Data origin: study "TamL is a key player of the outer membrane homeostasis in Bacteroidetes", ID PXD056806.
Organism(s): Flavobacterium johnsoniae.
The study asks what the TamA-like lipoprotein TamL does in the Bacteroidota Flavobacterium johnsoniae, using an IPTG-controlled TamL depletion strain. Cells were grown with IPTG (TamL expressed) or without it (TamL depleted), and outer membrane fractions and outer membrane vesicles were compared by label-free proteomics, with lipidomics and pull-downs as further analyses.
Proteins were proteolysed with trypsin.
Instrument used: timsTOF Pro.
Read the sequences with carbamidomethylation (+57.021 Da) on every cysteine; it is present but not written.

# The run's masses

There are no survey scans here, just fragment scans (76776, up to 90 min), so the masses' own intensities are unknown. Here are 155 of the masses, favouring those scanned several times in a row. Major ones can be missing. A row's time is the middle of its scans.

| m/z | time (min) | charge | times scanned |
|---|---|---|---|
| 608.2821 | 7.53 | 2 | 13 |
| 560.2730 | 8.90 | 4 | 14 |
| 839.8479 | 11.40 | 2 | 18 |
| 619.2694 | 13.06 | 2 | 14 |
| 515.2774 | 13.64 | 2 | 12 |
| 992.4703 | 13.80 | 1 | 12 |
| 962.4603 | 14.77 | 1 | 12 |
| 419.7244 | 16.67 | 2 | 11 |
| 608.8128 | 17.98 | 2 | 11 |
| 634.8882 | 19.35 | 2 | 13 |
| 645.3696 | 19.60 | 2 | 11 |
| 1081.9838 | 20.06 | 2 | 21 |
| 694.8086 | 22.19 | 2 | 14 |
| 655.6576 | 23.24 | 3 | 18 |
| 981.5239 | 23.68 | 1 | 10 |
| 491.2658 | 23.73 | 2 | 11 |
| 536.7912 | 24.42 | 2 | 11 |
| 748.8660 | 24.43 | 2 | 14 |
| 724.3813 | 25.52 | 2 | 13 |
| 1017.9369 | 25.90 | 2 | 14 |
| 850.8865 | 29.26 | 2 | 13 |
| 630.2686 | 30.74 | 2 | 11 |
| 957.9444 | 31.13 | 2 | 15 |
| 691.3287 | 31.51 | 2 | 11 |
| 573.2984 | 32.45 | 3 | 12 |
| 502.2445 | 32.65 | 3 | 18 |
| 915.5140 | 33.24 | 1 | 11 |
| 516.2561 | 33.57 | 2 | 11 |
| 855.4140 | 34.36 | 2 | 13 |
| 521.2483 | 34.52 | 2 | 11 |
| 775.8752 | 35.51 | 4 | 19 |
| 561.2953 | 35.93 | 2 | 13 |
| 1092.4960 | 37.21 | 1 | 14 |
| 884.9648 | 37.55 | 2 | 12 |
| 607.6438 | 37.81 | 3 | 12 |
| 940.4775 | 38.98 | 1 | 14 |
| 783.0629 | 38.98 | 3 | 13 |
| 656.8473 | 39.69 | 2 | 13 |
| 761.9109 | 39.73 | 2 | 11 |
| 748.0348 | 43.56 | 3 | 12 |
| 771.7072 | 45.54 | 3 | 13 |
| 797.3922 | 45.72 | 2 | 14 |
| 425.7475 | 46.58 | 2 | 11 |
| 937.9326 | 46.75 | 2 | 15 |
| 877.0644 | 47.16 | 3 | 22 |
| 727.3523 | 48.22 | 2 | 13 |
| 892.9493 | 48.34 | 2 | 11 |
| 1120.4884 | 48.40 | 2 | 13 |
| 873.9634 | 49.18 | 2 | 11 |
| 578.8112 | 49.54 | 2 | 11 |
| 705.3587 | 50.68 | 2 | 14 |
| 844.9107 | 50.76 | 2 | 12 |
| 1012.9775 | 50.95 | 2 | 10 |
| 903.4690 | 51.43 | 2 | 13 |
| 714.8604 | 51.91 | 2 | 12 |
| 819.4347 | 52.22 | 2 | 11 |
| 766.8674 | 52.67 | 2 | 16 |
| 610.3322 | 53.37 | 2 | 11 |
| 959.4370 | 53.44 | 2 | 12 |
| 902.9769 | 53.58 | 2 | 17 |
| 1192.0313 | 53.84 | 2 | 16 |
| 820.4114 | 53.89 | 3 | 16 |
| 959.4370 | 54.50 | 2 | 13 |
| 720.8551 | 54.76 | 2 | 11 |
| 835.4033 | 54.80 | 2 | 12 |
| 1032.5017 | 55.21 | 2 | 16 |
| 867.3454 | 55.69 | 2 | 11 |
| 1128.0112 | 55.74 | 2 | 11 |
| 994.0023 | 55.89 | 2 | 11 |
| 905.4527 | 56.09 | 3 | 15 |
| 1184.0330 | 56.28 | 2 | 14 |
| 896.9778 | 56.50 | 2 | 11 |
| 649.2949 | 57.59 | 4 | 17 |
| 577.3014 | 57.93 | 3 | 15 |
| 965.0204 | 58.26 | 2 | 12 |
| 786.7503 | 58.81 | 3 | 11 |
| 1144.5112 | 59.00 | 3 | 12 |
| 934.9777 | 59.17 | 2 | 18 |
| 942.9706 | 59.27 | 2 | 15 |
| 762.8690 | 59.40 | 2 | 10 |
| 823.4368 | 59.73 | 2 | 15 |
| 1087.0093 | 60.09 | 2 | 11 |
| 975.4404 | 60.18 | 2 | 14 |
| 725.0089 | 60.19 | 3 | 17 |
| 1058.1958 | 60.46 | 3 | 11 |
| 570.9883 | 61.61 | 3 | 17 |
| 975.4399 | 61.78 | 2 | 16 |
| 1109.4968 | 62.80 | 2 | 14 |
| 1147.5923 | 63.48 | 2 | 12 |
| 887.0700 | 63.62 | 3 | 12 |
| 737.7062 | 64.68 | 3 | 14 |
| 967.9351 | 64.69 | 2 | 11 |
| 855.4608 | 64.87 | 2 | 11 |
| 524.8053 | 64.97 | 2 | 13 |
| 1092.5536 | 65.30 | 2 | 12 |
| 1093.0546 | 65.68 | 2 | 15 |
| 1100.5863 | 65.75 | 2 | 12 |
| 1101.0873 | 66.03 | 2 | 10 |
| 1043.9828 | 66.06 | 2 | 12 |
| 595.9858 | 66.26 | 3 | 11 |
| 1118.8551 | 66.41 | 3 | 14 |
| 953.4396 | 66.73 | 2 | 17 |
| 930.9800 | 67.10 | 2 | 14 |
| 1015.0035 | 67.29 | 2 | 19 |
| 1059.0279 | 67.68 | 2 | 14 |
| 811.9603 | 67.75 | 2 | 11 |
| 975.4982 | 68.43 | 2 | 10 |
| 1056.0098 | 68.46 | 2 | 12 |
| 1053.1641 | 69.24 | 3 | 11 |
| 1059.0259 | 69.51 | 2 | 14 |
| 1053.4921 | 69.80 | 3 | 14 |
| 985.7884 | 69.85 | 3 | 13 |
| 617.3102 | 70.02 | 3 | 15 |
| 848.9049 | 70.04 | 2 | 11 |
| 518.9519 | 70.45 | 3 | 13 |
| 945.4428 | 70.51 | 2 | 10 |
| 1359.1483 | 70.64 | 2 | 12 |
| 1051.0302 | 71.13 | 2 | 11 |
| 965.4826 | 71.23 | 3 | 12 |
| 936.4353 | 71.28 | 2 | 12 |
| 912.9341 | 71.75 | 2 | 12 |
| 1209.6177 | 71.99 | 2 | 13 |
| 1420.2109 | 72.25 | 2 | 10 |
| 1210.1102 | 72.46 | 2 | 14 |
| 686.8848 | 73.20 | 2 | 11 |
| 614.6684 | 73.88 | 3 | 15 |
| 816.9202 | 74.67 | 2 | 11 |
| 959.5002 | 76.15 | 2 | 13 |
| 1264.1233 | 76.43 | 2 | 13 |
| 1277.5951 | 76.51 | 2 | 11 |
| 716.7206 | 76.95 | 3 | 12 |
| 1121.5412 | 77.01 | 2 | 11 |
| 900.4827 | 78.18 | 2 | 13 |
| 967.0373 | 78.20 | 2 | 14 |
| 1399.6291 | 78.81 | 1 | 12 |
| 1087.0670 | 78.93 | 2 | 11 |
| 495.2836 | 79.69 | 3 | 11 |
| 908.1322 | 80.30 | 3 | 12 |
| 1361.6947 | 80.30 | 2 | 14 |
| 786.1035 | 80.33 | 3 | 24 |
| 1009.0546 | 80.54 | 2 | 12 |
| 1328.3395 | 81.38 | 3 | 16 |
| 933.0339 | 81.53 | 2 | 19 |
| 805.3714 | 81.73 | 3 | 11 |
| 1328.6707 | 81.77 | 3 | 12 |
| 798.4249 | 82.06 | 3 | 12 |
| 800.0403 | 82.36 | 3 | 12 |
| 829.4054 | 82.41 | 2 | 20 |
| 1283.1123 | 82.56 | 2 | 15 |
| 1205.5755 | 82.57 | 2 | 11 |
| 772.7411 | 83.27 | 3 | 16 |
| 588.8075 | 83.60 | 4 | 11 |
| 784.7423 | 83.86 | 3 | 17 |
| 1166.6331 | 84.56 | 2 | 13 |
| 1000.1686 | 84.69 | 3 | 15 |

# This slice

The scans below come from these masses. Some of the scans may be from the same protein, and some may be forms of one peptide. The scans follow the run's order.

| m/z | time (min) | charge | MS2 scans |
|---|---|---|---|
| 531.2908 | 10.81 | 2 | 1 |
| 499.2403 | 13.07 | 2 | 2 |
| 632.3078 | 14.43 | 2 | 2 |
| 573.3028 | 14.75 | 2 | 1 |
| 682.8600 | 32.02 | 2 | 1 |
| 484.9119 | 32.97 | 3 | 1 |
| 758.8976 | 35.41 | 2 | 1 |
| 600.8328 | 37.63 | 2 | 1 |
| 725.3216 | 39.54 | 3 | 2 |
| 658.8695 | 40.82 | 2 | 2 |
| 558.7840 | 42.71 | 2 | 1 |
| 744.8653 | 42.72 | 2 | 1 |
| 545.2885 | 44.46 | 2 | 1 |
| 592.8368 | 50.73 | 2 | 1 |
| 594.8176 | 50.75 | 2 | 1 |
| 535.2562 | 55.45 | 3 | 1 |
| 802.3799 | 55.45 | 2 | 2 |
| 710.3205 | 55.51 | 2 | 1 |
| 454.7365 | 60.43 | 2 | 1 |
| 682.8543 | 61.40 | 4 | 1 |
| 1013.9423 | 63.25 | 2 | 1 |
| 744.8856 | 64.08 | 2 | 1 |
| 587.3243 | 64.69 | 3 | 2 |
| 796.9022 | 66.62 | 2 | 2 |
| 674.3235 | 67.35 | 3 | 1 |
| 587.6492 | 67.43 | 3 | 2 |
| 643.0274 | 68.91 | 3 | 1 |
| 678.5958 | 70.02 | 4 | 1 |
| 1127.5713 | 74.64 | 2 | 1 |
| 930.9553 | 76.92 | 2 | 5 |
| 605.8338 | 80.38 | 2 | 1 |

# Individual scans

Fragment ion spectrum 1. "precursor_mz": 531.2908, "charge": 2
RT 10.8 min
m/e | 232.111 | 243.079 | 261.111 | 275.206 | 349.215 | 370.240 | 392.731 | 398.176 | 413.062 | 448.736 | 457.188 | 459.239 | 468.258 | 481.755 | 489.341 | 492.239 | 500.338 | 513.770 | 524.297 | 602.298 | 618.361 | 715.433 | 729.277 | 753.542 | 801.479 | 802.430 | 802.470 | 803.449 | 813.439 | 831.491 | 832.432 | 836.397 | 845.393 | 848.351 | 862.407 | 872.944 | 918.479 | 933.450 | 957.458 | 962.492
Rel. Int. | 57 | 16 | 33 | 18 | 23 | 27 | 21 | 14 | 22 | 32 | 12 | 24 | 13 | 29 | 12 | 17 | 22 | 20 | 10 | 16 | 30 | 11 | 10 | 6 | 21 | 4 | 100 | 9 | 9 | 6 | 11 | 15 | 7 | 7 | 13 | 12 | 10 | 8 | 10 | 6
Interpreted peaks: 275.206 -> y2 +KK, 489.341 -> y4 +TL, 715.433 -> y6 +PE, 802.470 -> y7 +S, 962.492 -> y8 +C, 481.755 -> y8++, 349.215 -> y6-H2O++, 392.731 -> y7-H2O++, 232.111 -> a2
First choice: VCSPETLKK
Chance of being right: 90%
Competing matches: none
Source protein: Peptidoglycan glycosyltransferase (Fjoh_1805, A5FIX8)

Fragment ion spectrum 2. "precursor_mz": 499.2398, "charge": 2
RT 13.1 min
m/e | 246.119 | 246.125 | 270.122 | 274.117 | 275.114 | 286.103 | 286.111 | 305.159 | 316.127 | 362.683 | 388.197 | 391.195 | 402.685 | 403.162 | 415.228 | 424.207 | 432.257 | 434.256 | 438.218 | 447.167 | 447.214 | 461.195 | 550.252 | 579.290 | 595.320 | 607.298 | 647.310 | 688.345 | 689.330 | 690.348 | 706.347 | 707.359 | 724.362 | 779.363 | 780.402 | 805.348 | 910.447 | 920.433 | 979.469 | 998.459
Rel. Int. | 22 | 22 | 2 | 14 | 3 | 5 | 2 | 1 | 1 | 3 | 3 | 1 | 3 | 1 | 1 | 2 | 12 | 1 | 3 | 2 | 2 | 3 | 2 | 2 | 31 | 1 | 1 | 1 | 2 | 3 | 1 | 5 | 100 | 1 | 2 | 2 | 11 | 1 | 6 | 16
Interpreted peaks: 432.257 -> y3 +KER, 595.320 -> y4 +Y, 724.362 -> y5 +E, 362.683 -> y5++, 910.447 -> y6 +W, 274.117 -> b2 +SW, 403.162 -> b3 +E, 415.228 -> y3-NH3, 706.347 -> y5-H2O, 447.214 -> y6-NH3++, 805.348 -> b6-H2O, 246.125 -> a2, 316.127 -> internal WE, 550.252 -> internal EYKE
First choice: SWEYKER
Chance of being right: 99%
Competing matches: none
Source protein: Acetyl-coenzyme A carboxylase carboxyl transferase subunit alpha (accA, A5FNY7)

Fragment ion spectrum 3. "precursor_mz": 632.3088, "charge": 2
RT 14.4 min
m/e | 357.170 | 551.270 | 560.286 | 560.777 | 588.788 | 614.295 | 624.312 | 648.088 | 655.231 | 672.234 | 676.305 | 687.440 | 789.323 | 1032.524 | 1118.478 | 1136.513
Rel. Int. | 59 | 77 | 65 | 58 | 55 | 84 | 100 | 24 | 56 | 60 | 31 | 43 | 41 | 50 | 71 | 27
Interpreted peaks: 687.440 -> y6, 1032.524 -> y9 +DDD, 560.286 -> y10++ +S, 588.788 -> y11++ +G, 789.323 -> b8, 551.270 -> y10-H2O++, 672.234 -> b7-H2O
First choice: SGSDDDLVKEAK
Chance of being right: 90%
Competing matches: none
Source protein: DNA-binding response regulator, NarL/FixJ family, contains REC and HTH domains (SAMN05444388_10916, A0A1M6P7Q0)

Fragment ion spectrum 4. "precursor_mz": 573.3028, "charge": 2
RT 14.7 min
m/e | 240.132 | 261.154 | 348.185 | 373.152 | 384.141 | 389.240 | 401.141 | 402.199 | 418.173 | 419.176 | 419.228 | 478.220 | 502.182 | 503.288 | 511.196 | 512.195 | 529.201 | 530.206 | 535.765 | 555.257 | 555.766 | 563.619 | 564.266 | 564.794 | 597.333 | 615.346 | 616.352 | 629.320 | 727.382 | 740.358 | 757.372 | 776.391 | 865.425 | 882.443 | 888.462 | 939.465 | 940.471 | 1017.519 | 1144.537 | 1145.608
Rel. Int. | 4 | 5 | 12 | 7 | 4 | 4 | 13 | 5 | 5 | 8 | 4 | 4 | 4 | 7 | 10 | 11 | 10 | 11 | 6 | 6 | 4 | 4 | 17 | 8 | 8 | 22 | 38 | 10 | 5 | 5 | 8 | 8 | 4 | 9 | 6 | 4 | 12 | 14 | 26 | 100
Interpreted peaks: 389.240 -> y3 +LEK, 888.462 -> y7, 1017.519 -> y8 +E, 629.320 -> b5, 757.372 -> b6 +Q, 240.132 -> b2-H2O, 740.358 -> b6-NH3, 564.794 -> parent-NH3++, 1145.608 -> parent
First choice: KELEEQLEK
Chance of being right: 60%
Competing matches: other (prob. 40%)
Source protein: Acetyl-coenzyme A carboxylase carboxyl transferase subunit alpha (accA, A5FNY7), if the peptide is right

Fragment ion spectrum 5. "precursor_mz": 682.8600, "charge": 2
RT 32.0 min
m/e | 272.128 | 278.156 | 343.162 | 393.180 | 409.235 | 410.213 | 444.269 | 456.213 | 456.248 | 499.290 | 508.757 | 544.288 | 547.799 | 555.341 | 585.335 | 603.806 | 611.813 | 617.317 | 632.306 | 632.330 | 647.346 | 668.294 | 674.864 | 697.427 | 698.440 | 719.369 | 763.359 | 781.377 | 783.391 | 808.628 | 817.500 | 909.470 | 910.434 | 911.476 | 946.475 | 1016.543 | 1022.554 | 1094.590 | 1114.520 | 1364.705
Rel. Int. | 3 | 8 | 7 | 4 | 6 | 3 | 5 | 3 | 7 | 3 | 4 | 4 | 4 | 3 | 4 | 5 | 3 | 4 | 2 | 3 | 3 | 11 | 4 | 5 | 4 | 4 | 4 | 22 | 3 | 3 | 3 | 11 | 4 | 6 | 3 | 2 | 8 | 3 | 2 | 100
Interpreted peaks: 278.156 -> y2 +MK, 393.180 -> y3 +D, 668.294 -> y6 +TSS, 781.377 -> y7 +L, 909.470 -> y8 +K, 1022.554 -> y9 +L, 611.813 -> y11++ +EA, 647.346 -> y12++ +A, 272.128 -> b3 +AAE, 343.162 -> b4 +A, 456.248 -> b5 +L, 697.427 -> b7 +KL, 544.288 -> b11++, 763.359 -> y7-H2O, 1364.705 -> parent
First choice: AAEALKLTSSDMK
Chance of being right: 99%
Competing matches: none
Source protein: Acetyl-coenzyme A carboxylase carboxyl transferase subunit alpha (accA, A5FNY7)

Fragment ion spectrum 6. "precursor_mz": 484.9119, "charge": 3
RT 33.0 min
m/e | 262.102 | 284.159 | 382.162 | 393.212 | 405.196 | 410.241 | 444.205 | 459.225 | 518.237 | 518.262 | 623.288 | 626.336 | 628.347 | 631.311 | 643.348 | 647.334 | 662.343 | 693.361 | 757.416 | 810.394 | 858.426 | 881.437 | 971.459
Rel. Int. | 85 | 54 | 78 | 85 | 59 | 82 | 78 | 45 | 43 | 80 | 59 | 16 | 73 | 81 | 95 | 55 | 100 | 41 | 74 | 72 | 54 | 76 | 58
Interpreted peaks: 405.196 -> y3 +EEK, 647.334 -> y5 +EL, 810.394 -> y6 +Y, 881.437 -> y7 +A, 626.336 -> y10++ +KEL, 459.225 -> b5, 643.348 -> b7 +LA
First choice: SGGKELAYELEEK
Chance of being right: 99%
Competing matches: none
Source protein: Iron-regulated ABC transporter ATPase subunit SufC (SAMN05444388_101761, A0A1B2TYS2)

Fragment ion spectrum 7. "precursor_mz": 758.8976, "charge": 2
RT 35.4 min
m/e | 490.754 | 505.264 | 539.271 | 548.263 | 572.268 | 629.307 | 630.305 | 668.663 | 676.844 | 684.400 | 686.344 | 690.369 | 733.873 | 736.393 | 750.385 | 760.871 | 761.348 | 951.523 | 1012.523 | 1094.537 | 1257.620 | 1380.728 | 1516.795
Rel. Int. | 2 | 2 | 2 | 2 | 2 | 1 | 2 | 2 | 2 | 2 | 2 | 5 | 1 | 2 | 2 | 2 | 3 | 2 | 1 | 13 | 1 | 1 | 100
Interpreted peaks: 1012.523 -> y8, 690.369 -> y11++ +PNR, 505.264 -> b4, 1094.537 -> b9, 1257.620 -> b10 +Y, 629.307 -> b10++, 676.844 -> b11-H2O++, 750.385 -> parent-NH3++, 1516.795 -> parent
First choice: HPNRPYTLDYIK
Chance of being right: 90%
Competing matches: none
Source protein: Acetyl-coenzyme A carboxylase carboxyl transferase subunit alpha (accA, A5FNY7)

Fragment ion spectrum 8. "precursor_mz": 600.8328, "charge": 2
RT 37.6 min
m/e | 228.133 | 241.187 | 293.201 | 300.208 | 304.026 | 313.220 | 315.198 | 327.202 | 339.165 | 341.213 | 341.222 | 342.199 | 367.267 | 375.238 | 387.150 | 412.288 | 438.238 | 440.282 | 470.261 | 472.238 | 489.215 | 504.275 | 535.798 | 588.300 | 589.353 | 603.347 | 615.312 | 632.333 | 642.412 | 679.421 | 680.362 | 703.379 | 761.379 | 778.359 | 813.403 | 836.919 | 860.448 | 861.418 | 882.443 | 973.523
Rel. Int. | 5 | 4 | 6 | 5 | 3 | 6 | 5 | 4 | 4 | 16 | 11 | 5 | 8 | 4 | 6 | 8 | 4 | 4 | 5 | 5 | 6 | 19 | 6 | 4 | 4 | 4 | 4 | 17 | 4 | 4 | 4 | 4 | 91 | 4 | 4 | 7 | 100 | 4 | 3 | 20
Interpreted peaks: 375.238 -> y3 +TVR, 504.275 -> y4 +E, 632.333 -> y5 +Q, 761.379 -> y6 +E, 860.448 -> y7 +V, 973.523 -> y8 +I, 228.133 -> b3 +GGI, 341.222 -> b4 +I, 440.282 -> b5 +V, 615.312 -> y5-NH3, 680.362 -> b7-NH3, 313.220 -> a4, 412.288 -> a5, 342.199 -> internal IVE, 387.150 -> internal EQE, 470.261 -> internal IVEQ
First choice: GGIIVEQETVR
Chance of being right: 99%
Competing matches: none
Source protein: Peptidoglycan glycosyltransferase (Fjoh_1805, A5FIX8)

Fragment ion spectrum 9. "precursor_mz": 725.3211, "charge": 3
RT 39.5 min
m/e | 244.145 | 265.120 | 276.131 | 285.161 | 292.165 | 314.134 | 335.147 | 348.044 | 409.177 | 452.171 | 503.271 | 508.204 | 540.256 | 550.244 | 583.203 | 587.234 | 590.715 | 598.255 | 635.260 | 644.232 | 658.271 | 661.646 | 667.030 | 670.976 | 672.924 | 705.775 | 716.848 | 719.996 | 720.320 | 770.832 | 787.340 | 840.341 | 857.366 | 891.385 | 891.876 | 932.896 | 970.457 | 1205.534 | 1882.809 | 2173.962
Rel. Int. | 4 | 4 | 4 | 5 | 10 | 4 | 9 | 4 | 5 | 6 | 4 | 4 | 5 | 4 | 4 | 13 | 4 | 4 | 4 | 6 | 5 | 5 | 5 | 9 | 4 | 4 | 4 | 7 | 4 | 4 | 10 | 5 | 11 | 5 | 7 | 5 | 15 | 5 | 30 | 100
Interpreted peaks: 335.147 -> y2 +CR, 587.234 -> y4 +HD, 658.271 -> y5 +A, 857.366 -> y7 +AQ, 970.457 -> y8 +I, 550.244 -> y9++ +E, 891.385 -> y14++, 1882.809 -> y15 +T, 292.165 -> b2 +YK, 840.341 -> y7-NH3, 932.896 -> y15-H2O++, 2173.962 -> parent, 508.204 -> internal TNEY
First choice: YKTNEYEFEIAQAHDCR
Chance of being right: 99%
Competing matches: none
Source protein: DNA-binding response regulator, NarL/FixJ family, contains REC and HTH domains (SAMN05444388_10916, A0A1M6P7Q0)

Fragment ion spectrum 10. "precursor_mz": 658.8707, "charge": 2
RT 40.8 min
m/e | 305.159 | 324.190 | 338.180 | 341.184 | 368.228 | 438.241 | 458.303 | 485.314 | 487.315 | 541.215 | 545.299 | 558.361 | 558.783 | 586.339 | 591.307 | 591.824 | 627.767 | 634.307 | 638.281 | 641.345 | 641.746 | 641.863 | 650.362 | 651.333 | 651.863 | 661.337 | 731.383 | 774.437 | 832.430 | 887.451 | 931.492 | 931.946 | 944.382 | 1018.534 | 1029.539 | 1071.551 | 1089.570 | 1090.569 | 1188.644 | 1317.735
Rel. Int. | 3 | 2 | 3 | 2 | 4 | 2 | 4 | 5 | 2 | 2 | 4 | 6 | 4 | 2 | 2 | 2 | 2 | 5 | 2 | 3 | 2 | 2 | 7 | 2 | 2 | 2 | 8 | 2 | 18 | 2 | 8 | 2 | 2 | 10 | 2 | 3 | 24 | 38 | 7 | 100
Interpreted peaks: 545.299 -> y4, 731.383 -> y5 +W, 832.430 -> y6 +T, 931.492 -> y7 +V, 1018.534 -> y8 +S, 1089.570 -> y9 +A, 1188.644 -> y10 +V, 485.314 -> b5, 1029.539 -> b9, 1071.551 -> y9-H2O, 368.228 -> b4-H2O, 650.362 -> parent-NH3++
First choice: KVASVTWEQIR
Chance of being right: 99%
Competing matches: none
Source protein: Large ribosomal subunit protein uL11 (rplK, A5FIK2)

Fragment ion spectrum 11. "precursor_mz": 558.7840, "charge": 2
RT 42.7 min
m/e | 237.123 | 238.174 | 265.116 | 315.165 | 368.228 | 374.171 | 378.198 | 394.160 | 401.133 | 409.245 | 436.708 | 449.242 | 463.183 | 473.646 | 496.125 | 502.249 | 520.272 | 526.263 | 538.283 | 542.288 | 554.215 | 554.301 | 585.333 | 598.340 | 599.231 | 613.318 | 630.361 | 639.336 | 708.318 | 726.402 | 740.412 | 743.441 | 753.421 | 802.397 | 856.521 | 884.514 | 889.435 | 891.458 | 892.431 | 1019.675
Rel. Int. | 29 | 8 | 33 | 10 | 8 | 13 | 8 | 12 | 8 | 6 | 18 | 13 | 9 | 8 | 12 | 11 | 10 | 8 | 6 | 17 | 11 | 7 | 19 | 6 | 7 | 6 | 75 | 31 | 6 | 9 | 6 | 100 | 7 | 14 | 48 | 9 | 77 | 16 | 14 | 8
Interpreted peaks: 409.245 -> y3 +YVK, 538.283 -> y4 +E, 639.336 -> y5 +T, 802.397 -> y6 +Y, 889.435 -> y7 +S, 315.165 -> b3 +NLS, 708.318 -> b6 +YTE, 520.272 -> y4-H2O, 436.708 -> y7-NH3++, 394.160 -> internal YTE
First choice: NLSYTEYVK
Chance of being right: 99%
Competing matches: none
Source protein: Peptidoglycan glycosyltransferase (Fjoh_1805, A5FIX8)

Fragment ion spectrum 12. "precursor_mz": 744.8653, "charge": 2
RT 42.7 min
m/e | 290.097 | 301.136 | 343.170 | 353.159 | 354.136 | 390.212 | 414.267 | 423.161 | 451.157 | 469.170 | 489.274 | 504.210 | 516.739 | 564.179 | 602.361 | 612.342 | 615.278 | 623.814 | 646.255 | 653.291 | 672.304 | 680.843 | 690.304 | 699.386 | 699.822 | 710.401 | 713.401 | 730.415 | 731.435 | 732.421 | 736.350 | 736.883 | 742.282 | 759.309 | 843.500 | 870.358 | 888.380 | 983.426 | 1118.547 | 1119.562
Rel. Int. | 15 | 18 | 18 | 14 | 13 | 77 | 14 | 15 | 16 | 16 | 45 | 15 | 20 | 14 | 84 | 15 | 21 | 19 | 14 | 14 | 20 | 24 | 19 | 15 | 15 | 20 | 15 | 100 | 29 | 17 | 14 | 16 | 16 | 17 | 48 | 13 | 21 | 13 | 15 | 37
Interpreted peaks: 390.212 -> y3 +NTR, 489.274 -> y4 +V, 602.361 -> y5 +I, 730.415 -> y6 +Q, 843.500 -> y7 +L, 1118.547 -> y9 +DC, 623.814 -> y11++ +GA, 680.843 -> y12++ +N, 759.309 -> b8, 713.401 -> y6-NH3, 353.159 -> b5-H2O, 354.136 -> b5-NH3, 469.170 -> b6-NH3, 742.282 -> b8-NH3, 870.358 -> b9-NH3, 983.426 -> b10-NH3, 736.350 -> parent-NH3++
First choice: GANGADCLQIVNTR
Chance of being right: 99%
Competing matches: none
Source protein: Caldesmon (Fjoh_4622, A5FB05)

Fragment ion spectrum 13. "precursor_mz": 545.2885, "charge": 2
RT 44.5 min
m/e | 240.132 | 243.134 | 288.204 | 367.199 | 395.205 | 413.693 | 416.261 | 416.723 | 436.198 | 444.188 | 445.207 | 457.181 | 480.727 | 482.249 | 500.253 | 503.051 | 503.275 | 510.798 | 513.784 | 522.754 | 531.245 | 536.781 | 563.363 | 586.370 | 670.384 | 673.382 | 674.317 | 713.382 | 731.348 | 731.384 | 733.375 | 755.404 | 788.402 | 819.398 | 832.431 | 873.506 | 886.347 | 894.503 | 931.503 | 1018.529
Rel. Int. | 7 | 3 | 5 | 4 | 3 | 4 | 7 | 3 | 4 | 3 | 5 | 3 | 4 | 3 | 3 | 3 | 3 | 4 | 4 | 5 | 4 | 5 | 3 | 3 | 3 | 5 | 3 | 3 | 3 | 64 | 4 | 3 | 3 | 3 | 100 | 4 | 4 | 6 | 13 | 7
Relative to scan 10, the neutral mass is about 227.16 Da lighter. The peaks in common include scan 10's y5, y6, y7 and y8.
Interpreted peaks: 288.204 -> y2 +IR, 416.261 -> y3 +Q, 731.384 -> y5 +WE, 832.431 -> y6 +T, 416.723 -> y6++, 931.503 -> y7 +V, 1018.529 -> y8 +S, 674.317 -> b6, 713.382 -> y5-H2O, 240.132 -> b3-H2O, 536.781 -> parent-NH3++, 444.188 -> internal WEQ
First choice: ASVTWEQIR
Chance of being right: 99%
Competing matches: none
Source protein: Large ribosomal subunit protein uL11 (rplK, A5FIK2)

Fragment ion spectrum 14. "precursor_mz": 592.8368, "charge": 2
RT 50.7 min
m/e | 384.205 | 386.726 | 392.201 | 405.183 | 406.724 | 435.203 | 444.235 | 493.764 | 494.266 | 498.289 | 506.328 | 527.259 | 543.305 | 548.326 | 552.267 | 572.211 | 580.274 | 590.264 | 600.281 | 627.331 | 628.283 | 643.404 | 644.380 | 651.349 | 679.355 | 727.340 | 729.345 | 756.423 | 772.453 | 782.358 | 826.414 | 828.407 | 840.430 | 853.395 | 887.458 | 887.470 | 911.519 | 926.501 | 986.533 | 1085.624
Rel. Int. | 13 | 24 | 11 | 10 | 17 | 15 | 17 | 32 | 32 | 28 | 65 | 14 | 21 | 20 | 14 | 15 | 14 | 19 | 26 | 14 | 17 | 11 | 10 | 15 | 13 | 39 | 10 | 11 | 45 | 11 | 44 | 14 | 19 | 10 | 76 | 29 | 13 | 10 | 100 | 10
Interpreted peaks: 506.328 -> y4, 643.404 -> y5 +H, 386.726 -> y6++ +E, 887.458 -> y7 +D, 444.235 -> y7++, 986.533 -> y8 +V, 493.764 -> y8++, 543.305 -> y9++ +V, 826.414 -> b7, 384.205 -> internal HFV, 494.266 -> y8++ iso1
First choice: VVVDEHFVLK
Chance of being right: 99%
Competing matches: none
Source protein: Uncharacterized zinc-type alcohol dehydrogenase-like protein (SAMN05444388_104292, A0A1M6UQY6)

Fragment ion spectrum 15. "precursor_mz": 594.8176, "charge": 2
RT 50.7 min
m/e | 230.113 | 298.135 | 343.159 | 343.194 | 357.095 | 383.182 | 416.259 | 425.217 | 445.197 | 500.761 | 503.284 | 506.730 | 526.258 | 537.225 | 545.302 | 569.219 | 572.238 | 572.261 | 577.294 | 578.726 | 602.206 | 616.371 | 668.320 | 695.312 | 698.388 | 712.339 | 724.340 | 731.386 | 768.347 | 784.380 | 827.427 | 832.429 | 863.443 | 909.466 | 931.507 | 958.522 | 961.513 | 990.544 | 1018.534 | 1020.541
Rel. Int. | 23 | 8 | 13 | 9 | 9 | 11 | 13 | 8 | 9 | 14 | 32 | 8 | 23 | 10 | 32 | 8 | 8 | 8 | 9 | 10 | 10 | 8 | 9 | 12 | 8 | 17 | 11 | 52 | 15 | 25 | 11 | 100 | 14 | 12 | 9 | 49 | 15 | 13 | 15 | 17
Compared with scan 13, this peptide measures about 99.06 Da heavier. The peaks in common include scan 13's y3, y5, y6, y7 and y8.
Interpreted peaks: 416.259 -> y3 +QIR, 545.302 -> y4 +E, 731.386 -> y5 +W, 832.429 -> y6 +T, 931.507 -> y7 +V, 1018.534 -> y8 +S, 500.761 -> y8-H2O++
First choice: VASVTWEQIR
Chance of being right: 90%
Competing matches: none
Source protein: Large ribosomal subunit protein uL11 (rplK, A5FIK2)

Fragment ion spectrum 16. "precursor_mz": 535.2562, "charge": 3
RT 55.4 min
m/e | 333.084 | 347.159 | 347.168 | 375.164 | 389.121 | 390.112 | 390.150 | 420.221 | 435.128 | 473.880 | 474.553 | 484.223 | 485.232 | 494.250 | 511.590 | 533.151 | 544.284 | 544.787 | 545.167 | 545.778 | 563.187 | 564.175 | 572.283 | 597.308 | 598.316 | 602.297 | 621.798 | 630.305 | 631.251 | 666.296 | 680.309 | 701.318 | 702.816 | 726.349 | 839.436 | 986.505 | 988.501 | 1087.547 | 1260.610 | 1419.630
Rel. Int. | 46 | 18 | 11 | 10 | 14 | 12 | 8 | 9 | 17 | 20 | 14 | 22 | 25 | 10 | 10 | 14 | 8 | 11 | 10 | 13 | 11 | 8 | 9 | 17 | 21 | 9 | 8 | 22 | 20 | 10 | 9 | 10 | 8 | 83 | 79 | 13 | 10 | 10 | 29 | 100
Interpreted peaks: 347.168 -> y3 +GDR, 484.223 -> y4 +H, 597.308 -> y5 +L, 726.349 -> y6 +E, 839.436 -> y7 +L, 420.221 -> y7++, 986.505 -> y8 +F, 1087.547 -> y9 +T, 544.284 -> y9++, 630.305 -> y11++ +GD, 1419.630 -> y12 +C, 473.880 -> y12+++, 621.798 -> y11-NH3++, 701.318 -> y12-H2O++, 333.084 -> internal CGD, 544.787 -> y9++ iso1
First choice: AICGDTFLELHGDR
Chance of being right: 99%
Competing matches: none
Source protein: Acetyl-coenzyme A carboxylase carboxyl transferase subunit alpha (accA, A5FNY7)

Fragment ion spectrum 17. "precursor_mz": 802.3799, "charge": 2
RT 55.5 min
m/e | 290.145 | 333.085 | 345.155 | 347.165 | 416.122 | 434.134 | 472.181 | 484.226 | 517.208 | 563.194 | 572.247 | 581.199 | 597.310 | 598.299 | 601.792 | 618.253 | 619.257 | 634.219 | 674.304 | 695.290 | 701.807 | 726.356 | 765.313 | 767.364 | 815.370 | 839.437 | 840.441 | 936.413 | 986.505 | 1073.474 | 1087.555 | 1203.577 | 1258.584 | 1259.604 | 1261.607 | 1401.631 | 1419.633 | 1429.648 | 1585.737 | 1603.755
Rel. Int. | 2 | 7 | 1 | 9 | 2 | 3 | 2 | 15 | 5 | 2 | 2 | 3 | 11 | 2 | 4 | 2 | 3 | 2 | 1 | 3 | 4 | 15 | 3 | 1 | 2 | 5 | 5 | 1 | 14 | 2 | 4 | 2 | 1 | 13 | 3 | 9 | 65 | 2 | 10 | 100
The same neutral mass as scan 16, in a different charge state and at about the same time. Shared peaks include that scan's y3, y4, y5, y6, y7, y8, y9 and y12.
Interpreted peaks: 290.145 -> y2 +DR, 347.165 -> y3 +G, 484.226 -> y4 +H, 597.310 -> y5 +L, 726.356 -> y6 +E, 839.437 -> y7 +L, 986.505 -> y8 +F, 1087.555 -> y9 +T, 601.792 -> y10++ +D, 1259.604 -> y11 +G, 1419.633 -> y12 +C, 345.155 -> b3 +AIC, 517.208 -> b5 +GD, 618.253 -> b6 +T, 765.313 -> b7 +F, 1429.648 -> b13, 1401.631 -> y12-H2O, 701.807 -> y12-NH3++, 1603.755 -> parent, 333.085 -> internal CGD, 434.134 -> internal CGDT, 840.441 -> y7 iso1
First choice: AICGDTFLELHGDR
Chance of being right: 99%
Competing matches: none
Source protein: Acetyl-coenzyme A carboxylase carboxyl transferase subunit alpha (accA, A5FNY7)

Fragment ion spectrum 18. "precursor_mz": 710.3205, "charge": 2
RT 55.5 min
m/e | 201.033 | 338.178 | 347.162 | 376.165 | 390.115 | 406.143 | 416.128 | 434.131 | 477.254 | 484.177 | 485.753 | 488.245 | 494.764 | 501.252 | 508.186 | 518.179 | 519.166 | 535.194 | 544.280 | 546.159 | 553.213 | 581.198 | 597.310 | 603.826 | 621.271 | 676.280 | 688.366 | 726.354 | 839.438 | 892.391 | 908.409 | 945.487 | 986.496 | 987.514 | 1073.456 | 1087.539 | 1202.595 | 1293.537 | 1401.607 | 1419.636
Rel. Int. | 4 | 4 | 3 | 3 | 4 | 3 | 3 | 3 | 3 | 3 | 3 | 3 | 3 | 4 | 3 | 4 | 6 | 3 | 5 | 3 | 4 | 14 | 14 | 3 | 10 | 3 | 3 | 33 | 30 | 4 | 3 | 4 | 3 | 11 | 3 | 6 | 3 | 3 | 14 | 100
Relative to scan 17, this peptide measures about 184.12 Da lighter. Recurring here: that scan's y3, y5, y6, y7, y8 and y9. Moved by the same mass: that scan's b6 to 434.131 (b4 here), b7 to 581.198 (b5 here).
Interpreted peaks: 347.162 -> y3 +GDR, 597.310 -> y5 +LH, 726.354 -> y6 +E, 839.438 -> y7 +L, 986.496 -> y8 +F, 1087.539 -> y9 +T, 544.280 -> y9++, 1202.595 -> y10 +D, 434.131 -> b4, 581.198 -> b5 +F, 1073.456 -> b9, 416.128 -> b4-H2O, 676.280 -> b6-H2O
First choice: CGDTFLELHGDR
Chance of being right: 99%
Competing matches: none
Source protein: Acetyl-coenzyme A carboxylase carboxyl transferase subunit alpha (accA, A5FNY7)

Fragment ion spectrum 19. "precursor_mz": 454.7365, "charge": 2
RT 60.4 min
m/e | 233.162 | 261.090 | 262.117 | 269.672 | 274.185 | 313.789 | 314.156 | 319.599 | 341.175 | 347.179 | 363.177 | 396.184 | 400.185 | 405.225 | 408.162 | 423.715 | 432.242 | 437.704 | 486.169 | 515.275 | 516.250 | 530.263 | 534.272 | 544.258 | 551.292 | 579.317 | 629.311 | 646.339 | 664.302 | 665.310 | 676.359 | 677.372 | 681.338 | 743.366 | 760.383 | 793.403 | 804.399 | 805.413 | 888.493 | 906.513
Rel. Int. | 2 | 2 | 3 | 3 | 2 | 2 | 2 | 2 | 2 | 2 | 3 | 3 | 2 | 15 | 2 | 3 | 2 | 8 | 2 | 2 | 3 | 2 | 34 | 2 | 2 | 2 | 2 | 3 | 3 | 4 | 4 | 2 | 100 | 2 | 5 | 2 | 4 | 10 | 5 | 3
Interpreted peaks: 274.185 -> y2 +VR, 405.225 -> y3 +M, 534.272 -> y4 +E, 681.338 -> y5 +F, 341.175 -> y5++, 516.250 -> y4-H2O, 664.302 -> y5-NH3, 261.090 -> internal EM
First choice: NIFEMVR
Chance of being right: 98%
Competing matches: none
Source protein: Acetyl-coenzyme A carboxylase carboxyl transferase subunit alpha (accA, A5FNY7)

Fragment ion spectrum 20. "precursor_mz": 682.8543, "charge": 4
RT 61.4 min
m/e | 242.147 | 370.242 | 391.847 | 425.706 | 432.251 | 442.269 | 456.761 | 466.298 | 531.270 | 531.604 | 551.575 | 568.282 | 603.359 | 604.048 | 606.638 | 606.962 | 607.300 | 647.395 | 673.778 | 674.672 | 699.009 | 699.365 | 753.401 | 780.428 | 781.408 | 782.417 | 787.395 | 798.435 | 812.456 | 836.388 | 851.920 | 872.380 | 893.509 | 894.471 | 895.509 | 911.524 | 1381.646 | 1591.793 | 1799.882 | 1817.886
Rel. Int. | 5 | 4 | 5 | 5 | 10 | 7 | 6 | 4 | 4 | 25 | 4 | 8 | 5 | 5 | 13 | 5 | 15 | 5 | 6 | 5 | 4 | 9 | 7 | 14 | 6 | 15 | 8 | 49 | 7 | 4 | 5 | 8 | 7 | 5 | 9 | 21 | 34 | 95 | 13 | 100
Interpreted peaks: 781.408 -> y6, 1381.646 -> y12, 1591.793 -> y14 +PL, 531.270 -> y14+++, 1817.886 -> y16 +PE, 606.638 -> y16+++, 370.242 -> b3 +QKL, 699.365 -> b6 +VDD, 798.435 -> b7 +V, 911.524 -> b8 +I, 607.300 -> y5-H2O, 787.395 -> y14-H2O++, 851.920 -> y15-H2O++, 1799.882 -> y16-H2O, 780.428 -> b7-H2O, 893.509 -> b8-H2O
First choice: QKLVDDVIPEPLGGAHYDRETTFK
Chance of being right: 90%
Competing matches: none
Source protein: Acetyl-coenzyme A carboxylase carboxyl transferase subunit alpha (accA, A5FNY7)

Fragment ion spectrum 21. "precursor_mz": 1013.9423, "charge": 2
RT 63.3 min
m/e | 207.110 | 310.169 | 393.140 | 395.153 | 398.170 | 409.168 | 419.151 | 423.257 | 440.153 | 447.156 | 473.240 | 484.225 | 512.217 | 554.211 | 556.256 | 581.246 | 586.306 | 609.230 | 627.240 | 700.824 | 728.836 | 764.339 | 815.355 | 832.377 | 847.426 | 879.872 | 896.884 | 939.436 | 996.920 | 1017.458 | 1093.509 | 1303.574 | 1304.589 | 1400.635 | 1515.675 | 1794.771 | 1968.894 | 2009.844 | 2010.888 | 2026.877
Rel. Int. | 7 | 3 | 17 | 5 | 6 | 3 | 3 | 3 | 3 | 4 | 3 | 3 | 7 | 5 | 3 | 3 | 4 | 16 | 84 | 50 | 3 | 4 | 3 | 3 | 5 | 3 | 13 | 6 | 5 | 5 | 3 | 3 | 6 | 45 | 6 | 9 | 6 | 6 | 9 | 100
Interpreted peaks: 423.257 -> y3 +LYK, 847.426 -> y6 +NFY, 1303.574 -> y10, 1400.635 -> y11 +P, 700.824 -> y11++, 1515.675 -> y12 +D, 815.355 -> y13++ +N, 896.884 -> y14++ +Y, 398.170 -> b3 +AYY, 512.217 -> b4 +N, 627.240 -> b5 +D, 609.230 -> b5-H2O, 207.110 -> a2, 2026.877 -> parent, 393.140 -> internal YND, 554.211 -> internal PPDED
First choice: AYYNDPPDEDNFYLYK
Chance of being right: 90%
Competing matches: none
Source protein: DUF4249 domain-containing protein (SAMN05444388_10681, A0A1M5PXD9)

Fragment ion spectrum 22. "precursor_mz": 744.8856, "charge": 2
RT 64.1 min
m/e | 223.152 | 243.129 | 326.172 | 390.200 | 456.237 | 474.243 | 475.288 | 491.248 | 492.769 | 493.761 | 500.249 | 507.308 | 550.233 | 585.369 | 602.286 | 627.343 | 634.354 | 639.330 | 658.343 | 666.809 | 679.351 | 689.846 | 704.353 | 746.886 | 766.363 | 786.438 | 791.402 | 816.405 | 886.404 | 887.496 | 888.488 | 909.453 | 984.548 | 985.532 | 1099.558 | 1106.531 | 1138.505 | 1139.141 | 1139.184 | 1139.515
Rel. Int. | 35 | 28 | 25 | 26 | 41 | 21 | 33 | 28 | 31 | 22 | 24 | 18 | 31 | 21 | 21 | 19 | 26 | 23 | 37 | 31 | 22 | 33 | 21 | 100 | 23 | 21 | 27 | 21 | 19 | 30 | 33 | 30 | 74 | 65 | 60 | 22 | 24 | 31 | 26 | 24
Interpreted peaks: 585.369 -> y5, 786.438 -> y7 +SN, 887.496 -> y8 +T, 984.548 -> y9 +P, 492.769 -> y9++, 1099.558 -> y10 +D, 390.200 -> b3 +FEI, 602.286 -> b5 +DP, 886.404 -> b8-H2O, 326.172 -> internal IDP
First choice: FEIDPTSNPDIIK
Chance of being right: 90%
Competing matches: none
Source protein: Pectin or pectate lyase-like protein Polysaccharide lyase family 1 (Fjoh_4098, A5FCG0)

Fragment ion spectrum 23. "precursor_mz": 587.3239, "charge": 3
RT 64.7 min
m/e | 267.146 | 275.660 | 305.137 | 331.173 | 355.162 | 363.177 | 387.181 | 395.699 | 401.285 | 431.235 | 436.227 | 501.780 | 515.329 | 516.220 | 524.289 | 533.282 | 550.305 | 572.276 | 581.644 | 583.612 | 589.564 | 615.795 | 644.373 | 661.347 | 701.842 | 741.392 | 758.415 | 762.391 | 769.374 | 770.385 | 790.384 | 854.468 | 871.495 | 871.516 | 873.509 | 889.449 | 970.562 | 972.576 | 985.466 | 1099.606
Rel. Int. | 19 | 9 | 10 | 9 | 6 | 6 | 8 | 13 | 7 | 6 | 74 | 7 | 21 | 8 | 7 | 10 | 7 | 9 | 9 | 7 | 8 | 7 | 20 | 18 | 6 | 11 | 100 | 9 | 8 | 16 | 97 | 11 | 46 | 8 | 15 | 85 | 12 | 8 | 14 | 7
Interpreted peaks: 401.285 -> y3 +LLR, 515.329 -> y4 +N, 644.373 -> y5 +E, 758.415 -> y6 +N, 871.495 -> y7 +L, 970.562 -> y8 +V, 1099.606 -> y9 +E, 550.305 -> y9++, 436.227 -> b4, 533.282 -> b5 +P, 267.146 -> b5++, 661.347 -> b6 +Q, 331.173 -> b6++, 790.384 -> b7 +E, 395.699 -> b7++, 889.449 -> b8 +V, 501.780 -> b9++ +L, 741.392 -> y6-NH3, 854.468 -> y7-NH3, 305.137 -> b3-H2O, 387.181 -> b7-NH3++, 762.391 -> a7, 581.644 -> parent-NH3+++, 355.162 -> internal PQE
First choice: HQGLPQEVLNENLLR
Chance of being right: 99%
Competing matches: none
Source protein: Alpha-S1-casein (CSN1S1, P02662, Bos taurus), a common contaminant

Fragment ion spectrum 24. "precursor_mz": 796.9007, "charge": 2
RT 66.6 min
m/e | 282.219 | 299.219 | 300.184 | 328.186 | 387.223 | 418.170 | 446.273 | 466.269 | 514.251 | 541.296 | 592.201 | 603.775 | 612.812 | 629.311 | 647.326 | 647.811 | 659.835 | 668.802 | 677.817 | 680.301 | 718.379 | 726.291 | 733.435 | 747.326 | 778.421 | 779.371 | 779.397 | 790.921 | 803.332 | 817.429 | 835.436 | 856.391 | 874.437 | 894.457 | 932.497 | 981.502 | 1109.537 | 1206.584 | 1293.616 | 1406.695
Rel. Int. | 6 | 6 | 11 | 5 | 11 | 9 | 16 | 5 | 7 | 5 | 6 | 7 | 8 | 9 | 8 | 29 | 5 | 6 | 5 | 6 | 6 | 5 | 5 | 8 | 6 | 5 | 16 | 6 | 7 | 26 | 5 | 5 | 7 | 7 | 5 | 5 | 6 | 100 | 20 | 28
Interpreted peaks: 446.273 -> y3 +LWK, 733.435 -> y6 +SSI, 1109.537 -> y9 +ESC, 1206.584 -> y10 +P, 1293.616 -> y11 +S, 1406.695 -> y12 +I, 387.223 -> b4, 466.269 -> b5-H2O
First choice: SVISPESCSSILWK
Chance of being right: 90%
Competing matches: none
Source protein: Acetyl-coenzyme A carboxylase carboxyl transferase subunit alpha (accA, A5FNY7)

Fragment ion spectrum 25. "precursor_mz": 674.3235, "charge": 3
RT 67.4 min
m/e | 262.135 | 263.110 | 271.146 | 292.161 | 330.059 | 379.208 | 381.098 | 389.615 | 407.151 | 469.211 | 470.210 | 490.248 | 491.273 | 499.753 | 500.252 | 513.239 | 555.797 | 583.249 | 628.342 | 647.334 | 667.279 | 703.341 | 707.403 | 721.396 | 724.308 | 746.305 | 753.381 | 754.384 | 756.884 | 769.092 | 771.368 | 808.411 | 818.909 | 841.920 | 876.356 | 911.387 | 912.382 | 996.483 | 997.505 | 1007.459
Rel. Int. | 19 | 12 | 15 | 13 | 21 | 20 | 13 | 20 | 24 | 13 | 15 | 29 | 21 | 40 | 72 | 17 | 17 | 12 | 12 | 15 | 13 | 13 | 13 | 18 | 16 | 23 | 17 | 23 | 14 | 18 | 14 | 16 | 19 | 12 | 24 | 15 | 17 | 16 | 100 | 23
Interpreted peaks: 753.381 -> y6, 997.505 -> y8 +PF, 555.797 -> y9++ +I, 754.384 -> y12++ +YSF, 818.909 -> y13++ +E, 271.146 -> b3 +VGN, 911.387 -> b8, 490.248 -> y8-H2O++, 746.305 -> b7-H2O, 1007.459 -> b9-NH3
First choice: VGNNEYSFIPFEYEGKK
Chance of being right: 90%
Competing matches: none
Source protein: SMI1/KNR4 family protein (SAMN05444388_11049, A0A1M5SLN3)

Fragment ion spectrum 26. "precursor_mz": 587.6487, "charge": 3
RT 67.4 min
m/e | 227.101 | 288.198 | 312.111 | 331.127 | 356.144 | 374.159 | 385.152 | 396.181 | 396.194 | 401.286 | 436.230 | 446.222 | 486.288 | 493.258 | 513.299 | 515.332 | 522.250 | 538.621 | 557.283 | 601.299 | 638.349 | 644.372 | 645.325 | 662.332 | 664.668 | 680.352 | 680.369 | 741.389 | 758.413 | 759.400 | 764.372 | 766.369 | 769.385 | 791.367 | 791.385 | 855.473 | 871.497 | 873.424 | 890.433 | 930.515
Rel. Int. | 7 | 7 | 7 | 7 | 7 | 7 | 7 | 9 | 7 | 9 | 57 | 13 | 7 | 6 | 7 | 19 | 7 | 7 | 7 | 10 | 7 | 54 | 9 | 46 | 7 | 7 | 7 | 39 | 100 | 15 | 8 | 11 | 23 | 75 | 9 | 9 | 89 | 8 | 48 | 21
Relative to scan 23, the neutral mass is about 0.97 Da heavier. The peaks in common include that scan's b4, y3, y4, y5, y6 and y7. Shifted by that mass: that scan's b6 to 662.332, b7 to 791.367, b8 to 890.433.
Interpreted peaks: 288.198 -> y2 +LR, 401.286 -> y3 +L, 515.332 -> y4 +N, 644.372 -> y5 +E, 758.413 -> y6 +N, 871.497 -> y7 +L, 436.230 -> b4, 662.332 -> b6 +PQ(deam), 791.367 -> b7 +E, 890.433 -> b8 +V, 741.389 -> y6-NH3, 493.258 -> b9-H2O++, 227.101 -> internal PQ(deam), 356.144 -> internal PQ(deam)E
First choice: HQGLPQ(deam)EVLNENLLR
Chance of being right: 95%
Competing matches: none
Source protein: Alpha-S1-casein (CSN1S1, P02662, Bos taurus), a common contaminant

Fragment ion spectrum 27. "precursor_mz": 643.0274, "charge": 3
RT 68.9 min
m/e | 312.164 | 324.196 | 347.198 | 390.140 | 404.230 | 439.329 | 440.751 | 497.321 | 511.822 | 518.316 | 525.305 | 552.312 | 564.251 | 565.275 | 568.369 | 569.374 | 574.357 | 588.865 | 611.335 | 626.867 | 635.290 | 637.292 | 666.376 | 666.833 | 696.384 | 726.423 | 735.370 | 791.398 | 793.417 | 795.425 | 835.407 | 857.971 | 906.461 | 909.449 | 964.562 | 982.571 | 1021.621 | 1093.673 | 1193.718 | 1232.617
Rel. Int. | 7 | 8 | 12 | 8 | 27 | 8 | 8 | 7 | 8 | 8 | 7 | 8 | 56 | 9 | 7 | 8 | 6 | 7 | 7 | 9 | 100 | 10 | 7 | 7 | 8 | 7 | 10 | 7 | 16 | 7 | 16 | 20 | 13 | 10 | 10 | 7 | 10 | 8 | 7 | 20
Interpreted peaks: 347.198 -> y3 +TAR, 404.230 -> y4 +G, 564.251 -> y5 +C, 635.290 -> y6 +A, 835.407 -> y8 +TV, 906.461 -> y9 +A, 857.971 -> y16++, 568.369 -> b5, 1021.621 -> b9, 1193.718 -> b11 +AT, 390.140 -> internal ACGT
First choice: VLIELKPDIATVACGTAR
Chance of being right: 99%
Competing matches: none
Source protein: L-ascorbate metabolism protein UlaG, beta-lactamase superfamily (SAMN05444388_102549, A0A1M5JJX9)

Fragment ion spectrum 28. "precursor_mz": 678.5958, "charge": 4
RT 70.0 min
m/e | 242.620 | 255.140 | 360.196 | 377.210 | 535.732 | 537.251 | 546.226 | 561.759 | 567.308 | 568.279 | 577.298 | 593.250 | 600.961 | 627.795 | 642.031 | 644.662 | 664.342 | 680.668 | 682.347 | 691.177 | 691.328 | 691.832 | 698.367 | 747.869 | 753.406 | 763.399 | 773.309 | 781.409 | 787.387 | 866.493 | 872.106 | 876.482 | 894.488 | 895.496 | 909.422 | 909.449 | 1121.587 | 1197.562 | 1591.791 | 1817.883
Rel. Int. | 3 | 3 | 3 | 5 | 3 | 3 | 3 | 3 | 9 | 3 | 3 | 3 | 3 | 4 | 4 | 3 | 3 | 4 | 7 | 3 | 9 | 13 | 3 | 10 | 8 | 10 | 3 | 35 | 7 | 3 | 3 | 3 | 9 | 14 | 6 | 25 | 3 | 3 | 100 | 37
Compared with scan 20, this peptide measures about 17.03 Da lighter. Shared peaks include that scan's y14 and y16. Shifted by that mass: that scan's b6 to 682.347, b7 to 781.409, b8 to 894.488.
Interpreted peaks: 691.328 -> y12++, 747.869 -> y13++ +L, 1591.791 -> y14 +P, 1817.883 -> y16 +PE, 909.449 -> y16++, 567.308 -> b5, 682.347 -> b6 +D, 781.409 -> b7 +V, 894.488 -> b8 +I, 787.387 -> y14-H2O++, 664.342 -> b6-H2O, 763.399 -> b7-H2O, 876.482 -> b8-H2O, 866.493 -> a8, 691.832 -> y12++ iso1
First choice: (pyro)-QKLVDDVIPEPLGGAHYDRETTFK
Chance of being right: 65%
Competing matches: (pyro)-QKLVDDVIPEPLGGAHYRDETTFK (prob. 20%)
Source protein: Acetyl-coenzyme A carboxylase carboxyl transferase subunit alpha (accA, A5FNY7), if the peptide is right

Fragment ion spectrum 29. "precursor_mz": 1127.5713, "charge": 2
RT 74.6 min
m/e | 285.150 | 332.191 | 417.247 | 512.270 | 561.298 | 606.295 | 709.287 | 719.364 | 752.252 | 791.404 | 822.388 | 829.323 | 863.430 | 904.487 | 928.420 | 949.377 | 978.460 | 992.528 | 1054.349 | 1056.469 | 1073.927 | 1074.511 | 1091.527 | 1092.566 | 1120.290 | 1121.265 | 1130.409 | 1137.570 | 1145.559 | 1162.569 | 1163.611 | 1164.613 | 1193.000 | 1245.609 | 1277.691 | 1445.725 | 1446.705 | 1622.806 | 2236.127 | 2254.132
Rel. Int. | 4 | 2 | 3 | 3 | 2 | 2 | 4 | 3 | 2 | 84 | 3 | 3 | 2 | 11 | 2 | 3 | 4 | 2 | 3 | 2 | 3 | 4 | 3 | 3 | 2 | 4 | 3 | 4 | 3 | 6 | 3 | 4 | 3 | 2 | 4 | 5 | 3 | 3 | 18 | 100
Interpreted peaks: 417.247 -> y3 +EIR, 791.404 -> y6 +PNY, 904.487 -> y7 +I, 1092.566 -> y9 +TS, 1163.611 -> y10 +A, 606.295 -> b6, 978.460 -> b10, 1091.527 -> b11 +L, 1162.569 -> b12 +A, 1074.511 -> b11-NH3, 1145.559 -> b12-NH3, 1245.609 -> b13-H2O, 1445.725 -> b15-H2O, 1446.705 -> b15-NH3, 2254.132 -> parent
First choice: GNIYSADGSLLATSIPNYEIR
Chance of being right: 90%
Competing matches: none
Source protein: Peptidoglycan glycosyltransferase (Fjoh_1805, A5FIX8)

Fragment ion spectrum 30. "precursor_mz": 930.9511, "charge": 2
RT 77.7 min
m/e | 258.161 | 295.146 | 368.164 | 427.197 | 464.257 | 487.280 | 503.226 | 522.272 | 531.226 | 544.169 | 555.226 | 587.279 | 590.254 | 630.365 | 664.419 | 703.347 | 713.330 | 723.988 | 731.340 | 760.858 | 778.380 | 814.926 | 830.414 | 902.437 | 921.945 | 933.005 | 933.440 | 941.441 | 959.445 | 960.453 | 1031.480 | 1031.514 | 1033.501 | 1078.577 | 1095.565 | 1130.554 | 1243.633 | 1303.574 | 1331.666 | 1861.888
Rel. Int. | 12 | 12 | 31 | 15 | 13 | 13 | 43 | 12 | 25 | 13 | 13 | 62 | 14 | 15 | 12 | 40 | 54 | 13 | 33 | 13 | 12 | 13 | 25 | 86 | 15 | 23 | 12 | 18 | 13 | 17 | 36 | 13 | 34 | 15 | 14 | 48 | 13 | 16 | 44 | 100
Interpreted peaks: 587.279 -> y5, 902.437 -> y8 +PFA, 1031.480 -> y9 +E, 1130.554 -> y10 +V, 1243.633 -> y11 +L, 368.164 -> b3 +FGY, 531.226 -> b4 +Y, 731.340 -> b6 +SL, 830.414 -> b7 +V, 959.445 -> b8 +E, 713.330 -> b6-H2O, 941.441 -> b8-H2O, 503.226 -> a4, 703.347 -> a6, 921.945 -> parent-H2O++
First choice: FGYYSLVEPFAGGYYK
Chance of being right: 90%
Competing matches: none
Source protein: DUF2723 domain-containing protein (SAMN05444388_101302, A0A1M6RAS5)

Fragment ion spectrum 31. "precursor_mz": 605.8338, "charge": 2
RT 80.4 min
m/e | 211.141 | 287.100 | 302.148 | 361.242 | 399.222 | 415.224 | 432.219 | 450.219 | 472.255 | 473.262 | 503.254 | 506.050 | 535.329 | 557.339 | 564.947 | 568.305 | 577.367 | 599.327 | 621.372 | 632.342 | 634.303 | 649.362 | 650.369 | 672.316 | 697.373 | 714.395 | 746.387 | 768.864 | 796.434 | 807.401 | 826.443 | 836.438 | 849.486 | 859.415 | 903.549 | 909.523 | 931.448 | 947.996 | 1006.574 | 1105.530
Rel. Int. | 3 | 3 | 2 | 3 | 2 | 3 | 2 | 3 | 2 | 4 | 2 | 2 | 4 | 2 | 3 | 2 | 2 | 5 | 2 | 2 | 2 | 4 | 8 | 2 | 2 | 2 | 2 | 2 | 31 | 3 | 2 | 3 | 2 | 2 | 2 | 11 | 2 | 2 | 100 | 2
Interpreted peaks: 535.329 -> y5, 649.362 -> y6 +N, 796.434 -> y7 +F, 909.523 -> y8 +L, 1006.574 -> y9 +P, 302.148 -> b3 +GFP, 632.342 -> y6-NH3, 472.255 -> internal PLFN
First choice: GFPLFNLGAFK
Chance of being right: 99%
Competing matches: none
Source protein: Peptidoglycan glycosyltransferase (Fjoh_1805, A5FIX8)

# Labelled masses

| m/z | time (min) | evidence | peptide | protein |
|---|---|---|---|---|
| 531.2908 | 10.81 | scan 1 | VCSPETLKK | Peptidoglycan glycosyltransferase (A5FIX8) |
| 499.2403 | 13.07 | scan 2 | SWEYKER | accA |
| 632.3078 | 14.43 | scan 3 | SGSDDDLVKEAK | DNA-binding response regulator, NarL/FixJ family, contains REC and HTH domains (A0A1M6P7Q0) |
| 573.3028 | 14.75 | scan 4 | KELEEQLEK (uncertain) | accA, if the peptide is right |
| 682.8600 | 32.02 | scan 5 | AAEALKLTSSDMK | accA |
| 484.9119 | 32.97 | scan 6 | SGGKELAYELEEK | Iron-regulated ABC transporter ATPase subunit SufC (A0A1B2TYS2) |
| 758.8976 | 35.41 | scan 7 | HPNRPYTLDYIK | accA |
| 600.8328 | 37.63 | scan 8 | GGIIVEQETVR | Peptidoglycan glycosyltransferase (A5FIX8) |
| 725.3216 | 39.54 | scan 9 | YKTNEYEFEIAQAHDCR | DNA-binding response regulator, NarL/FixJ family, contains REC and HTH domains (A0A1M6P7Q0) |
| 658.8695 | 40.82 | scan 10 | KVASVTWEQIR | rplK |
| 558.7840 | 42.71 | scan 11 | NLSYTEYVK | Peptidoglycan glycosyltransferase (A5FIX8) |
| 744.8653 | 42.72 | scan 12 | GANGADCLQIVNTR | Caldesmon (A5FB05) |
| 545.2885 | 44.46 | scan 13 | ASVTWEQIR | rplK |
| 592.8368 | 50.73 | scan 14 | VVVDEHFVLK | Uncharacterized zinc-type alcohol dehydrogenase-like protein (A0A1M6UQY6) |
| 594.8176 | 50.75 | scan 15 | VASVTWEQIR | rplK |
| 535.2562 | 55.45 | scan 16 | AICGDTFLELHGDR | accA |
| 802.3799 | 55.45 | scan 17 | AICGDTFLELHGDR | accA |
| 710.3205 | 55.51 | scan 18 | CGDTFLELHGDR | accA |
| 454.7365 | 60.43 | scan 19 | NIFEMVR | accA |
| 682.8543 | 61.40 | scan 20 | QKLVDDVIPEPLGGAHYDRETTFK | accA |
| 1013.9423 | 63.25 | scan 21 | AYYNDPPDEDNFYLYK | DUF4249 domain-containing protein (A0A1M5PXD9) |
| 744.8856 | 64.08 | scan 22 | FEIDPTSNPDIIK | Pectin or pectate lyase-like protein Polysaccharide lyase family 1 (A5FCG0) |
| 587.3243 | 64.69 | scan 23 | HQGLPQEVLNENLLR | CSN1S1 of Bos taurus, a contaminant |
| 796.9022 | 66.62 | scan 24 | SVISPESCSSILWK | accA |
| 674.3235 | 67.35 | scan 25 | VGNNEYSFIPFEYEGKK | SMI1/KNR4 family protein (A0A1M5SLN3) |
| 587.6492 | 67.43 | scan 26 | HQGLPQ(deam)EVLNENLLR | CSN1S1 of Bos taurus, a contaminant |
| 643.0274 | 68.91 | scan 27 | VLIELKPDIATVACGTAR | L-ascorbate metabolism protein UlaG, beta-lactamase superfamily (A0A1M5JJX9) |
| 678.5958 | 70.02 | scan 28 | (pyro)-QKLVDDVIPEPLGGAHYDRETTFK (uncertain) | accA, if the peptide is right |
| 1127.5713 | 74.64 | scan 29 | GNIYSADGSLLATSIPNYEIR | Peptidoglycan glycosyltransferase (A5FIX8) |
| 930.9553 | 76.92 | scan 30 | FGYYSLVEPFAGGYYK | DUF2723 domain-containing protein (A0A1M6RAS5) |
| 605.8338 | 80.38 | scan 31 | GFPLFNLGAFK | Peptidoglycan glycosyltransferase (A5FIX8) |

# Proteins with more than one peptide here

- Scans 1, 8, 11, 29 and 31: 5 peptides of Peptidoglycan glycosyltransferase (Fjoh_1805, A5FIX8). These scans cover residues 60-80, 133-141, 144-165 and 477-485 of its 669 residues.
- Scans 2, 5, 7, 16, 17, 18, 19, 20 and 24: 8 peptides of Acetyl-coenzyme A carboxylase carboxyl transferase subunit alpha (accA, A5FNY7). These scans cover residues 64-89, 180-186, 222-255 and 257-280 of its 317 residues. Scans 4 and 28 may belong here too.
- Scans 3 and 9: 2 peptides of DNA-binding response regulator, NarL/FixJ family, contains REC and HTH domains (SAMN05444388_10916, A0A1M6P7Q0). These scans cover residues 37-53 and 216-227 of its 232 residues.
- Scans 10, 13 and 15: 3 peptides of Large ribosomal subunit protein uL11 (rplK, A5FIK2). These scans cover residues 96-106 of its 145 residues.